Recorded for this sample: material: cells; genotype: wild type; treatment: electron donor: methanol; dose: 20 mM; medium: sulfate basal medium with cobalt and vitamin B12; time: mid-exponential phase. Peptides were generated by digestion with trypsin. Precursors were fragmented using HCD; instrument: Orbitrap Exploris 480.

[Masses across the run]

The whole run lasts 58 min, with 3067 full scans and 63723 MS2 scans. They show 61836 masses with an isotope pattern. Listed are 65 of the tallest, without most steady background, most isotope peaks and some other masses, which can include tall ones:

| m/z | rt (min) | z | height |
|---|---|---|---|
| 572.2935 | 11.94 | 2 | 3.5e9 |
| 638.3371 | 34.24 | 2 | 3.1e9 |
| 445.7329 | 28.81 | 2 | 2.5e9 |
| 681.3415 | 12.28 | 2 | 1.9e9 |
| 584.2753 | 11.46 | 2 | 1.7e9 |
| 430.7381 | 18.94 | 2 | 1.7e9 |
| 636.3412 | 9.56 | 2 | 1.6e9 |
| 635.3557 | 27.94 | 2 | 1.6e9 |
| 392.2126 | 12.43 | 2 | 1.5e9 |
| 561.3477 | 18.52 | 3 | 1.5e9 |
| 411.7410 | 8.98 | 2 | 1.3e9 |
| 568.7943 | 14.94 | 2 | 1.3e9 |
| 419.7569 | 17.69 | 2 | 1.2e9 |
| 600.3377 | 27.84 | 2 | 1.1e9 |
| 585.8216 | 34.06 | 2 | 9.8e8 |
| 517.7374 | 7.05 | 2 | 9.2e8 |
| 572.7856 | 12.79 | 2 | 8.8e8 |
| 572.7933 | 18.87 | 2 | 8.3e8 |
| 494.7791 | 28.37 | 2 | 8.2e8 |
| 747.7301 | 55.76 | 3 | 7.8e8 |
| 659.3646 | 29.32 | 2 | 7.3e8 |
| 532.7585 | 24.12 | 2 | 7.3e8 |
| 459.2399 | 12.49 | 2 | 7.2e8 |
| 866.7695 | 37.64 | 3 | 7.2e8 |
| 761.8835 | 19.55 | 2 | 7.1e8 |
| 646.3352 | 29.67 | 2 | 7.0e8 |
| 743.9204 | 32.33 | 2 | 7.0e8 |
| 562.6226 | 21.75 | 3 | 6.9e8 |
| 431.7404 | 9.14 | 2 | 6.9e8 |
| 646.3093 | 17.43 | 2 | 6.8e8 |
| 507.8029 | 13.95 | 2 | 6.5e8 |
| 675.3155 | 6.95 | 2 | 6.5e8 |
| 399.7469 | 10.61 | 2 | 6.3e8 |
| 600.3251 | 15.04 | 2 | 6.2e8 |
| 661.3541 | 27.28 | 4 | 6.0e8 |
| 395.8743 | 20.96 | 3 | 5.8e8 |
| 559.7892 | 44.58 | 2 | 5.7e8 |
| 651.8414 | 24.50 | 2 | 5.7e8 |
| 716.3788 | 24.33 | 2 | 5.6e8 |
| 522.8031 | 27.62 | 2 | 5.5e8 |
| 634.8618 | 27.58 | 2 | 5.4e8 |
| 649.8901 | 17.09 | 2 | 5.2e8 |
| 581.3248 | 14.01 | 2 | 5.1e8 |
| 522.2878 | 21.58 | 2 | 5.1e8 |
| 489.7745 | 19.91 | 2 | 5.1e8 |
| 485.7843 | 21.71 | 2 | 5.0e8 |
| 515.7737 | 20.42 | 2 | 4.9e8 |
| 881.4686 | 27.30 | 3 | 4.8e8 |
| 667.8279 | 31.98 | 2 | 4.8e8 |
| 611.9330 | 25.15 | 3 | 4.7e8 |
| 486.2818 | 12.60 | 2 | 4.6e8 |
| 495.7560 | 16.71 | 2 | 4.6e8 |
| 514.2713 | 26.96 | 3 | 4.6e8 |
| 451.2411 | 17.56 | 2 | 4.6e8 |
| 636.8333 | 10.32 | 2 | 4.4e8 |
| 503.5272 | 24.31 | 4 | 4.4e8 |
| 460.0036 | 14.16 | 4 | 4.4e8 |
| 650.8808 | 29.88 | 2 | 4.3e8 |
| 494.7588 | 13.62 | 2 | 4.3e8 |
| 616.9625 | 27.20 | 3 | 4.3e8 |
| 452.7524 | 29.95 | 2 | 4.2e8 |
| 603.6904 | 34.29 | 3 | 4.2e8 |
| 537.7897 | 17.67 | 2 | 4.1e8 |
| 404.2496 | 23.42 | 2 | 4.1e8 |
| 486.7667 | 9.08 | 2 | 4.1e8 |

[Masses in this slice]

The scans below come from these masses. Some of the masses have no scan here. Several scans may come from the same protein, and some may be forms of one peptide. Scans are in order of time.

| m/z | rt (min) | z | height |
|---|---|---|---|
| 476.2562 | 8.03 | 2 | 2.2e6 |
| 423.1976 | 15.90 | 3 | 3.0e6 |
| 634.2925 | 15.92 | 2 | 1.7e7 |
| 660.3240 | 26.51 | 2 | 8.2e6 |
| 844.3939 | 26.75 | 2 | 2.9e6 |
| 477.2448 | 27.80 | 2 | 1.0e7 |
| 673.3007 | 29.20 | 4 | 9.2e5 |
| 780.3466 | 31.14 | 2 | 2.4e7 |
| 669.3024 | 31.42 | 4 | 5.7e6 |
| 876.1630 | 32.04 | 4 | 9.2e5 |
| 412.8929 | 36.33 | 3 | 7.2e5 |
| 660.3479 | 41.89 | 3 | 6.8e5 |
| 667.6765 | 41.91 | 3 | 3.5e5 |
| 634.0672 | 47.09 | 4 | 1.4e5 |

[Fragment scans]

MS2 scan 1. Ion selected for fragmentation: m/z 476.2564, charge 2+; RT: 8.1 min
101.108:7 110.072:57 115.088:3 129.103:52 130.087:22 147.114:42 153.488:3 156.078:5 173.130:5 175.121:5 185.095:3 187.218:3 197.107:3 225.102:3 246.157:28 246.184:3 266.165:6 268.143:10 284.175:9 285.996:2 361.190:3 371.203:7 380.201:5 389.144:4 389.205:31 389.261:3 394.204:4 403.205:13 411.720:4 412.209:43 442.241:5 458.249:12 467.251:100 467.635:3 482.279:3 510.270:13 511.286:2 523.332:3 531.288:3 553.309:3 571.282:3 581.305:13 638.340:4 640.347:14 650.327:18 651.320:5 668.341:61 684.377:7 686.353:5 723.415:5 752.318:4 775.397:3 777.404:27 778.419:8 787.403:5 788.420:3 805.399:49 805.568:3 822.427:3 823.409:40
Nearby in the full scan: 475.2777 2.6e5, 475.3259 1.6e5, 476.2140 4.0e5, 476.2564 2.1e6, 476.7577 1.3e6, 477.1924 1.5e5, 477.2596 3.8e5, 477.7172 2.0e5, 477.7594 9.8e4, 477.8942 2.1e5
Sequence: [-17.0265]-QRLEASHK
Estimated probability: 99%
Protein: NAD-dependent epimerase (C3Y92_03590, A0A4P6HGZ1, Solidesulfovibrio carbinolicus)
Ions assigned: immonium K at 101.11, immonium H at 110.07, y1-18 at 129.10, y1-17 at 130.09, y1 at 147.11, internal-SH-28 at 197.11, internal-SH at 225.10, y2-18 at 266.17, b2 at 268.14, y2 at 284.18, y3 at 371.20, b7-18^2+ at 394.20, b7^2+ at 403.21, y4 at 442.24, p-18^2+ at 467.25, b4 at 510.27, a5 at 553.31, y5 at 571.28, b5 at 581.31, a6 at 640.35, b6-18 at 650.33, b6-17 at 651.32, b6 at 668.34, y6 at 684.38, a7 at 777.40, b7-18 at 787.40, b7 at 805.40

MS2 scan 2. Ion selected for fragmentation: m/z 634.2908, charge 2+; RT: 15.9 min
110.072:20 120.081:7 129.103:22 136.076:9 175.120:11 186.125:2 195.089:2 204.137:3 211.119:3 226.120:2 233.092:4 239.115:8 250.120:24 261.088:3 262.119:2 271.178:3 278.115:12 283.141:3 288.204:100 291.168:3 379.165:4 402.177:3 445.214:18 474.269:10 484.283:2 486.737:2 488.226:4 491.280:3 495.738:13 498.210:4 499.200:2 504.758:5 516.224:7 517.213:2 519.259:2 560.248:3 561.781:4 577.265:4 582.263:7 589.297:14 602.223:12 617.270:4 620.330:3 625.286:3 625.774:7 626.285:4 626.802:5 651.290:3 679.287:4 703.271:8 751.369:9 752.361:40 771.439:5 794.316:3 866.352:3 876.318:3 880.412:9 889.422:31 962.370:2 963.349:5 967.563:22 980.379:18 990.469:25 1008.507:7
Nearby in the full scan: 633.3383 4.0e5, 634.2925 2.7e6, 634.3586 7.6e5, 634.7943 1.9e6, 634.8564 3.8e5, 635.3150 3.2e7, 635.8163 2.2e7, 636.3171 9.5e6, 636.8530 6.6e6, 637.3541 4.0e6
Sequence: NYTHYDADIR
Estimated probability: 99%
Protein: NAD-dependent epimerase (C3Y92_03590, A0A4P6HGZ1, Solidesulfovibrio carbinolicus)
Ions assigned: immonium H at 110.07, immonium Y at 136.08, y1 at 175.12, internal-TH-28 at 211.12, internal-TH at 239.12, a2 at 250.12, b2-17 at 261.09, y2-17 at 271.18, b2 at 278.12, y2 at 288.20, b3 at 379.17, internal-YTH at 402.18, y7^2+ at 445.21, y4 at 474.27, y8-18^2+ at 486.74, a4 at 488.23, y8^2+ at 495.74, b4-18 at 498.21, b4-17 at 499.20, b4 at 516.22, y9^2+ at 577.27, y5 at 589.30, p-18^2+ at 625.29, p-17^2+ at 625.77, a5 at 651.29, b5 at 679.29, y6 at 752.36, b6 at 794.32, y7 at 889.42, b8-18 at 962.37, b8-17 at 963.35, b8 at 980.38, y8 at 990.47

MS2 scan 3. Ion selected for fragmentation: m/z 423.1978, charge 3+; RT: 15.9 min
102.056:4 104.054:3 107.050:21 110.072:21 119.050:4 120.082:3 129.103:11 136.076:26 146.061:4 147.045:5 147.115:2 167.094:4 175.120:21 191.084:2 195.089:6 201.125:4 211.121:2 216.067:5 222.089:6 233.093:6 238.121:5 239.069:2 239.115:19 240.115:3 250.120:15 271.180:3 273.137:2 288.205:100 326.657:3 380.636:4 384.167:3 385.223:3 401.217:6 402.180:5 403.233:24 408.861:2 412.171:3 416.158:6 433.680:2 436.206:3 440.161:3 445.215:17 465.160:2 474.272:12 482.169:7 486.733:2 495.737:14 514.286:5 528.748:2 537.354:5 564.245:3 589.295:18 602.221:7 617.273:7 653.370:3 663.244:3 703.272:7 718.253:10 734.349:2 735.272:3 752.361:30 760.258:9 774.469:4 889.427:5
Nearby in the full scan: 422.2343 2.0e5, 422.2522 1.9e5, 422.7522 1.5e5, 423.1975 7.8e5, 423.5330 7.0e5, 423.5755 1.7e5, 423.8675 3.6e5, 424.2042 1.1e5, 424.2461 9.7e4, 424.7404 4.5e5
The same neutral mass as scan 2, at another charge and at about the same time. Shared peaks include scan 2's y1, y2, y4, y5, y6, y7, y7^2+ and y8^2+.
Sequence: NYTHYDADIR
Estimated probability: 99%
Protein: NAD-dependent epimerase (C3Y92_03590, A0A4P6HGZ1, Solidesulfovibrio carbinolicus)
Ions assigned: immonium H at 110.07, immonium Y at 136.08, y1 at 175.12, internal-TH-28 at 211.12, internal-TH at 239.12, a2 at 250.12, y2-17 at 271.18, y2 at 288.21, internal-YTH-18 at 384.17, y3-18 at 385.22, internal-YTH at 402.18, y3 at 403.23, internal-HYD at 416.16, y7-18^2+ at 436.21, y7^2+ at 445.22, y4 at 474.27, y8-18^2+ at 486.73, y8^2+ at 495.74, y5 at 589.30, y6-18 at 734.35, y6 at 752.36, y7 at 889.43

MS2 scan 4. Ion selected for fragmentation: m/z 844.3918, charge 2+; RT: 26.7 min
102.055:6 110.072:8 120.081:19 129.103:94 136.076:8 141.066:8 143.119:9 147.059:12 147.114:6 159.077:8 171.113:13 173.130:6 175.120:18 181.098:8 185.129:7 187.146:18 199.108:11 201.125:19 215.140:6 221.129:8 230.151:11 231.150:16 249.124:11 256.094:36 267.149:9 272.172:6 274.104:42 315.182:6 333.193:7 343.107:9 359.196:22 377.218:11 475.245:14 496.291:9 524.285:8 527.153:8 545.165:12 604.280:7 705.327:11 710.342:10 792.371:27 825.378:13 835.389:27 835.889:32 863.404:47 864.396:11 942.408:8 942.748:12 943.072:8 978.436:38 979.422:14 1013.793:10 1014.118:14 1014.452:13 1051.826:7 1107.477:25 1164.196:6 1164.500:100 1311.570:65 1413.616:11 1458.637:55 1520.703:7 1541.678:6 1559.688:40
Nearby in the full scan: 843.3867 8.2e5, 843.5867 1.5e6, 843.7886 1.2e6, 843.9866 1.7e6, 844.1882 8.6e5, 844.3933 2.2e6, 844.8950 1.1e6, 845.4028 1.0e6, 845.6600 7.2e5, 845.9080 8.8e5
Sequence: KTFFGEDASTEWNR
Estimated probability: 99%
Protein: NAD-dependent epimerase (C3Y92_03590, A0A4P6HGZ1, Solidesulfovibrio carbinolicus)
Ions assigned: immonium E at 102.06, immonium F at 120.08, internal-AS-18 at 141.07, internal-AS at 159.08, y1 at 175.12, internal-TF-28 at 221.13, b2 at 230.15, internal-TF at 249.12, internal-DAS-18 at 256.09, internal-DAS at 274.10, b3 at 377.22, y3 at 475.25, a4 at 496.29, b4 at 524.29, y4 at 604.28, y5 at 705.33, y6 at 792.37, b7 at 825.38, p-18^2+ at 835.39, p-17^2+ at 835.89, y7 at 863.40, y8 at 978.44, y9 at 1107.48, y10 at 1164.50, y11 at 1311.57, y12 at 1458.64, y13-18 at 1541.68, y13 at 1559.69

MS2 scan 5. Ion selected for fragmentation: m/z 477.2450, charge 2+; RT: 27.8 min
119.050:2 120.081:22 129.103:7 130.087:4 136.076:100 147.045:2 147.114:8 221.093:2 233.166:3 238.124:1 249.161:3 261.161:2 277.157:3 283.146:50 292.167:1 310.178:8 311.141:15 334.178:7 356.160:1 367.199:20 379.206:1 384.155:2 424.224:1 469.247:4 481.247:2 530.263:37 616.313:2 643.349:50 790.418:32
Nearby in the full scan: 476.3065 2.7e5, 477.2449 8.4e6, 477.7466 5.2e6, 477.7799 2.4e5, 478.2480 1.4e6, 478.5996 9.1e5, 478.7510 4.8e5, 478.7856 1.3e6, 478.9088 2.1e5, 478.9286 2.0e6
Sequence: YFIYGYK
Estimated probability: 99%
Protein: NAD-dependent epimerase (C3Y92_03590, A0A4P6HGZ1, Solidesulfovibrio carbinolicus)
Ions assigned: immonium F at 120.08, y1-18 at 129.10, y1-17 at 130.09, immonium Y at 136.08, y1 at 147.11, internal-YG at 221.09, internal-FI-28 at 233.17, internal-IY-28 at 249.16, internal-FI at 261.16, internal-IY at 277.16, a2 at 283.15, y2-18 at 292.17, y2 at 310.18, b2 at 311.14, internal-IYG at 334.18, y3 at 367.20, internal-YGY at 384.16, b3 at 424.22, internal-FIYG at 481.25, y4 at 530.26, y5 at 643.35, y6 at 790.42

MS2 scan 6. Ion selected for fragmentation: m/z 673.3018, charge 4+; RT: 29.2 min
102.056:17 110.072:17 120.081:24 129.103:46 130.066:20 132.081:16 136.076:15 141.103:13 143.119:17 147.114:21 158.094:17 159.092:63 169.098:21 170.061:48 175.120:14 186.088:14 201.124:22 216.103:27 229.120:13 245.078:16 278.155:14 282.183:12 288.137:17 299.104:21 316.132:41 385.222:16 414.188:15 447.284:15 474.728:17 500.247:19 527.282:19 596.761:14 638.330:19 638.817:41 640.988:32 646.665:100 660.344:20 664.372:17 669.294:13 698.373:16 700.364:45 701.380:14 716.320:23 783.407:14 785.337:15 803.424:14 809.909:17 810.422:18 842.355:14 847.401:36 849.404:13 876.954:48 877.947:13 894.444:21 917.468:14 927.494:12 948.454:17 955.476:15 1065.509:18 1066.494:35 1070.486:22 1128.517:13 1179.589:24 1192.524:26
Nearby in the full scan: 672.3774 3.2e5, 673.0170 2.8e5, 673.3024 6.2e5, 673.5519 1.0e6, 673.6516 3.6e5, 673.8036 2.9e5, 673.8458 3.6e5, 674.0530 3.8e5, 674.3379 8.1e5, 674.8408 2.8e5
Sequence: WEIDPSHAYNDGIDETM[+15.9949]SIDHTK
Estimated probability: 90%
Protein: NAD-dependent epimerase (C3Y92_03590, A0A4P6HGZ1, Solidesulfovibrio carbinolicus)
Ions assigned: immonium E at 102.06, immonium H at 110.07, y1-18 at 129.10, immonium Y at 136.08, y1 at 147.11, immonium W at 159.09, a2 at 288.14, b2 at 316.13, y3 at 385.22, y8^2+ at 474.73, y4 at 500.25, y10^2+ at 596.76, y6 at 700.36, y19^3+ at 716.32, y7-64 at 783.41, y7 at 847.40, y8 at 948.45, y10-64 at 1128.52, y10 at 1192.52
Looks chimeric with: APLGNSFPVADMK, charge 2, m/z 673.84; its peaks: b2 at 169.10, y2 at 278.16, b3 at 282.18, y6 at 660.34, y8 at 894.44, y10 at 1065.51

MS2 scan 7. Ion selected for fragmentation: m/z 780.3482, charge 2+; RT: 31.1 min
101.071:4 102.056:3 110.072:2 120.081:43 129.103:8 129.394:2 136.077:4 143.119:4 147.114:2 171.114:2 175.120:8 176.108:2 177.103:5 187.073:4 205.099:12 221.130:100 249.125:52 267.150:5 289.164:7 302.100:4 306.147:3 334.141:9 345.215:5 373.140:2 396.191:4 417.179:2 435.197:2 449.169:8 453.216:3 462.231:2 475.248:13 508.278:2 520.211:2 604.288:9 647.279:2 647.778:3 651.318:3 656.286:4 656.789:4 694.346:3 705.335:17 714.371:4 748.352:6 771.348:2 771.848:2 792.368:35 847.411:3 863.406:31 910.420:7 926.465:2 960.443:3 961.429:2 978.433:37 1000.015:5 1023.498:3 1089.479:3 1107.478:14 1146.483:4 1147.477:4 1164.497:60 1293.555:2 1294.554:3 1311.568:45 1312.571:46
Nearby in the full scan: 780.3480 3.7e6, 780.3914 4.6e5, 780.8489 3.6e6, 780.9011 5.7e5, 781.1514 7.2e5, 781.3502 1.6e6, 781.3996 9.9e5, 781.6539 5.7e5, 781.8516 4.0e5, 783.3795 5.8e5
Relative to scan 4, the neutral mass is about 128.09 Da lighter. The peaks in common include scan 4's y4, y5, y6, y7, y8, y9, y10 and y11. Shifted by that mass: that scan's b3 to 249.13 (b2 here), b4 to 396.19 (b3 here).
Sequence: TFFGEDASTEWNR
Estimated probability: 99%
Protein: NAD-dependent epimerase (C3Y92_03590, A0A4P6HGZ1, Solidesulfovibrio carbinolicus)
Ions assigned: immonium E at 102.06, immonium F at 120.08, y1 at 175.12, internal-FG-28 at 177.10, internal-GE at 187.07, internal-FG at 205.10, a2 at 221.13, b2 at 249.13, y2 at 289.16, internal-GED at 302.10, internal-FGE at 334.14, internal-GEDA at 373.14, b3 at 396.19, internal-TEW at 417.18, internal-FGED at 449.17, b4 at 453.22, y3 at 475.25, y4 at 604.29, y11-18^2+ at 647.28, y11-17^2+ at 647.78, y11^2+ at 656.29, y11^2+ 13C at 656.79, y5 at 705.34, p-18^2+ at 771.35, p-18^2+ 13C at 771.85, y6 at 792.37, y7 at 863.41, y8 at 978.43, y9 at 1107.48, y10-18 at 1146.48, y10-17 at 1147.48, y10 at 1164.50, y11-18 at 1293.56, y11 at 1311.57, y11 13C at 1312.57

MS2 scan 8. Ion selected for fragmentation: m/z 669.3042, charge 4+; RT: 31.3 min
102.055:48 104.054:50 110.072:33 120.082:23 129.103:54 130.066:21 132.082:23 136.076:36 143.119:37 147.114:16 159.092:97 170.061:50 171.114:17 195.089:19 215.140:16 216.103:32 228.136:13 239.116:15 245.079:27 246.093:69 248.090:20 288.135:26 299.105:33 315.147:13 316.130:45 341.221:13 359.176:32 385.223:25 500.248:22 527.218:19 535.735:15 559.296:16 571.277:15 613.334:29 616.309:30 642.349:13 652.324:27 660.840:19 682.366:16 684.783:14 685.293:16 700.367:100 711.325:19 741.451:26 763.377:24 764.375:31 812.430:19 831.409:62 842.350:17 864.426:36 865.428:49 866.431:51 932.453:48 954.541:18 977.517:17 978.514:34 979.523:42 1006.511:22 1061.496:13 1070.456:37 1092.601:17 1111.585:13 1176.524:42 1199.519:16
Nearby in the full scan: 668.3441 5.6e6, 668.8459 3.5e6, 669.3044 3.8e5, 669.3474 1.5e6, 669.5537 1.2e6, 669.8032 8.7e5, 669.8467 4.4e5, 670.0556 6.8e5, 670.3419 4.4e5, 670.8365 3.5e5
Compared with scan 6, this peptide measures about 15.99 Da lighter. Shared peaks include that scan's b2, y1, y3, y4 and y6. Moved by the same mass: scan 6's y7 to 831.41, y8 to 932.45, y10 to 1176.52.
Sequence: WEIDPSHAYNDGIDETMSIDHTK
Estimated probability: 90%
Protein: NAD-dependent epimerase (C3Y92_03590, A0A4P6HGZ1, Solidesulfovibrio carbinolicus)
Ions assigned: immonium E at 102.06, immonium M at 104.05, immonium H at 110.07, y1-18 at 129.10, immonium Y at 136.08, y1 at 147.11, immonium W at 159.09, a2 at 288.14, b2 at 316.13, y3 at 385.22, y4 at 500.25, y5 at 613.33, b12-17^2+ at 684.78, y6 at 700.37, y7 at 831.41, y8 at 932.45, y9 at 1061.50, y10 at 1176.52
Looks chimeric with: MNILTFGPNGSGK, charge 2, m/z 668.35; its peaks: b2 at 246.09, b3 at 359.18, y7 at 616.31, y8 at 763.38, y9 at 864.43

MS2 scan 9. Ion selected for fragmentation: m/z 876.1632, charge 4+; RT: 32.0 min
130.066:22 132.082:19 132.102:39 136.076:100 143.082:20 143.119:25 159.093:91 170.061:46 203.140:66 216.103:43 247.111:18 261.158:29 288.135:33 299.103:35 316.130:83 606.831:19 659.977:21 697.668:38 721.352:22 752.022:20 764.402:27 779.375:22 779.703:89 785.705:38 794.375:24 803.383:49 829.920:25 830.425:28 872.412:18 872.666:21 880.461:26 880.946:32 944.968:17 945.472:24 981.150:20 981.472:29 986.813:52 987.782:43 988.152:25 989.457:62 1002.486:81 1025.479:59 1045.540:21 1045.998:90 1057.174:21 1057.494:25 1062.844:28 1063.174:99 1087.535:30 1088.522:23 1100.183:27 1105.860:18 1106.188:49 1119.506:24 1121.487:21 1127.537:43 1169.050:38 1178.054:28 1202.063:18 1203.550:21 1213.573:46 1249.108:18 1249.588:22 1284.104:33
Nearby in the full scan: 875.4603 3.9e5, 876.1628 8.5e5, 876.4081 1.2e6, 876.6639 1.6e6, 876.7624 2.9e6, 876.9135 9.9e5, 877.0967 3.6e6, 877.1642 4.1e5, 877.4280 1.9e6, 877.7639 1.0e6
Compared with scan 6, this peptide measures about 811.45 Da heavier. Shared peaks include that scan's b2. Moved by the same mass, divided by the ion's charge: that scan's y8^2+ to 880.46 (y16^2+ here), y10^2+ to 1002.49 (y18^2+ here), y19^3+ to 986.81 (y27^3+ here).
Sequence: WEIDPSHAYNDGIDETMSIDHTKHSLFGASK
Estimated probability: 90%
Protein: NAD-dependent epimerase (C3Y92_03590, A0A4P6HGZ1, Solidesulfovibrio carbinolicus)
Ions assigned: immonium Y at 136.08, immonium W at 159.09, a2 at 288.14, b2 at 316.13, y11^2+ at 606.83, y14^2+ at 764.40, y15^2+ at 829.92, y15^2+ 13C at 830.43, y16^2+ at 880.46, y17^2+ at 944.97, y17^2+ 13C at 945.47, y27^3+ at 986.81, y18^2+ at 1002.49, y29^3+ at 1062.84, y29^3+ 13C at 1063.17, y20^2+ at 1087.54, y30^3+ at 1105.86, y30^3+ 13C at 1106.19, y22^2+ at 1202.06

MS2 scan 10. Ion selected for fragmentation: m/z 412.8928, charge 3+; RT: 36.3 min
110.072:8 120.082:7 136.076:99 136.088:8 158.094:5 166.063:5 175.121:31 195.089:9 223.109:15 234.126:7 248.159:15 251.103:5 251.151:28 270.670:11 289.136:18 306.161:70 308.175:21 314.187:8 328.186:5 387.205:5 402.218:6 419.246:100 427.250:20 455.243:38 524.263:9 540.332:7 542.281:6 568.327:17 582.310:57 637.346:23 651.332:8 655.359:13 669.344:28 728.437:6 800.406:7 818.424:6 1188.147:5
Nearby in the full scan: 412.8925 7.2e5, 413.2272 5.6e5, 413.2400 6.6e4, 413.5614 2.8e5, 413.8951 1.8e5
Sequence: LHGFLSYLMR
Estimated probability: 99%
Protein: NAD-dependent epimerase (C3Y92_03590, A0A4P6HGZ1, Solidesulfovibrio carbinolicus)
Ions assigned: immonium H at 110.07, immonium F at 120.08, immonium Y at 136.08, y1-17 at 158.09, y1 at 175.12, internal-HG at 195.09, internal-SY-28 at 223.11, internal-SY at 251.10, b2 at 251.15, y2-17 at 289.14, y2 at 306.16, b3 at 308.18, b6^2+ at 328.19, y3-17 at 402.22, y3 at 419.25, a4 at 427.25, b4 at 455.24, a5 at 540.33, b5 at 568.33, y4 at 582.31, b6-18 at 637.35, y5-18 at 651.33, b6 at 655.36, y5 at 669.34, b7 at 818.42

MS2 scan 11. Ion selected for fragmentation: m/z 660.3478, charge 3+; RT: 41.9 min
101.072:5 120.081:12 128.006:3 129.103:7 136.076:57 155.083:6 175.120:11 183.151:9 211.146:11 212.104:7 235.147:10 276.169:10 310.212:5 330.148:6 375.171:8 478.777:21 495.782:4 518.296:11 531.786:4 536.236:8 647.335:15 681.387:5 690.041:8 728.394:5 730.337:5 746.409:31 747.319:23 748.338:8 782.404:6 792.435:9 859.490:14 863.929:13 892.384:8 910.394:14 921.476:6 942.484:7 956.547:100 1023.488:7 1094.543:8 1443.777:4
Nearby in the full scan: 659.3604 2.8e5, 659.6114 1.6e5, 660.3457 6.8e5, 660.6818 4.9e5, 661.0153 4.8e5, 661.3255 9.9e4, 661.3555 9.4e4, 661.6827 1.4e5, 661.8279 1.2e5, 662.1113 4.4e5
Sequence: VYGDTPNYLPLVELETR
Estimated probability: 99%
Protein: NAD-dependent epimerase (C3Y92_03590, A0A4P6HGZ1, Solidesulfovibrio carbinolicus)
Ions assigned: immonium Y at 136.08, y1 at 175.12, internal-LP-28 at 183.15, internal-LP at 211.15, internal-PN at 212.10, a2 at 235.15, y2 at 276.17, internal-PLV at 310.21, internal-PNY at 375.17, y8^2+ at 478.78, y4 at 518.30, b5 at 536.24, y5 at 647.34, internal-PLVELE at 681.39, y6-18 at 728.39, y6 at 746.41, b7 at 747.32, y7 at 859.49, b8-18 at 892.38, b8 at 910.39, y8 at 956.55, b9 at 1023.49, y12 at 1443.78

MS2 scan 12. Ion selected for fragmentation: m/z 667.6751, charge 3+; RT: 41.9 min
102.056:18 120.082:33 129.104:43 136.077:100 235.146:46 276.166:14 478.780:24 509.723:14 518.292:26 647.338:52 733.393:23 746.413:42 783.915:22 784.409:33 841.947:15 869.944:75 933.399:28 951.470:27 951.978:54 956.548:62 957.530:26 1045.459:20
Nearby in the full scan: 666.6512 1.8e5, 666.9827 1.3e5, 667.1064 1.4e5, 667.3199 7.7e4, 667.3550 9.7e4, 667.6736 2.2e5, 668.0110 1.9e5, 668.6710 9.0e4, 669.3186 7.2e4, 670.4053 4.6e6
Sequence: no reliable match

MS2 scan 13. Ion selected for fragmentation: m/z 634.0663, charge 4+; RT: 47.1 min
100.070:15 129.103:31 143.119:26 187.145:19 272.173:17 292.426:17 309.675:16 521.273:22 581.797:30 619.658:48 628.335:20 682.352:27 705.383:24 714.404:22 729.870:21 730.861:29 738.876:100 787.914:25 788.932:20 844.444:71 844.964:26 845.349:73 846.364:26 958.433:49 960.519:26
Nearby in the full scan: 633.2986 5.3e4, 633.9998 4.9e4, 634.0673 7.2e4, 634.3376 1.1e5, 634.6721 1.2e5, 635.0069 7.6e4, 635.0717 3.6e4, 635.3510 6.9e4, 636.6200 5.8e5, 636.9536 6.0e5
Sequence: DNIHSYDLVNSLW[+15.9949]HFFEKPR
Estimated probability: 35%
Protein: NAD-dependent epimerase (C3Y92_03590, A0A4P6HGZ1, Solidesulfovibrio carbinolicus), if the peptide is right
Ions assigned: y2 at 272.17, y8^2+ at 581.80, y11-18^2+ at 729.87, y11^2+ at 738.88, y13^2+ at 844.96, b7 at 845.35, b8 at 958.43, y7 at 960.52

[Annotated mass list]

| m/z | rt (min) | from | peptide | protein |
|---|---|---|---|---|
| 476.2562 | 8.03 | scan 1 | [-17.0265]-QRLEASHK | NAD-dependent epimerase (A0A4P6HGZ1) |
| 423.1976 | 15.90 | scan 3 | NYTHYDADIR | NAD-dependent epimerase (A0A4P6HGZ1) |
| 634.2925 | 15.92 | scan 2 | NYTHYDADIR | NAD-dependent epimerase (A0A4P6HGZ1) |
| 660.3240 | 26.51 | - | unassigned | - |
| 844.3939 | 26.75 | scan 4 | KTFFGEDASTEWNR | NAD-dependent epimerase (A0A4P6HGZ1) |
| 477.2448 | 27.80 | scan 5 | YFIYGYK | NAD-dependent epimerase (A0A4P6HGZ1) |
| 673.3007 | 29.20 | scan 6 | WEIDPSHAYNDGIDETM[+15.9949]SIDHTK | NAD-dependent epimerase (A0A4P6HGZ1) |
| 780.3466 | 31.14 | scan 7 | TFFGEDASTEWNR | NAD-dependent epimerase (A0A4P6HGZ1) |
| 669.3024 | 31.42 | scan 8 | WEIDPSHAYNDGIDETMSIDHTK | NAD-dependent epimerase (A0A4P6HGZ1) |
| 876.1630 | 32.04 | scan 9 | WEIDPSHAYNDGIDETMSIDHTKHSLFGASK | NAD-dependent epimerase (A0A4P6HGZ1) |
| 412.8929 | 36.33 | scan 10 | LHGFLSYLMR | NAD-dependent epimerase (A0A4P6HGZ1) |
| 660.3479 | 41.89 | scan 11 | VYGDTPNYLPLVELETR | NAD-dependent epimerase (A0A4P6HGZ1) |
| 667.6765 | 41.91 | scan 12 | unassigned | - |
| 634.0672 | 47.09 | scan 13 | DNIHSYDLVNSLW[+15.9949]HFFEKPR (only a guess) | NAD-dependent epimerase (A0A4P6HGZ1), if the peptide is right |

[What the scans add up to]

- Scans 1, 2, 3, 4, 5, 6, 7, 8, 9, 10 and 11: 9 peptides of NAD-dependent epimerase (C3Y92_03590, A0A4P6HGZ1, Solidesulfovibrio carbinolicus). These scans cover residues 37-68, 138-185, 221-230 and 238-244 of its 355 residues. Scan 13 may belong here too.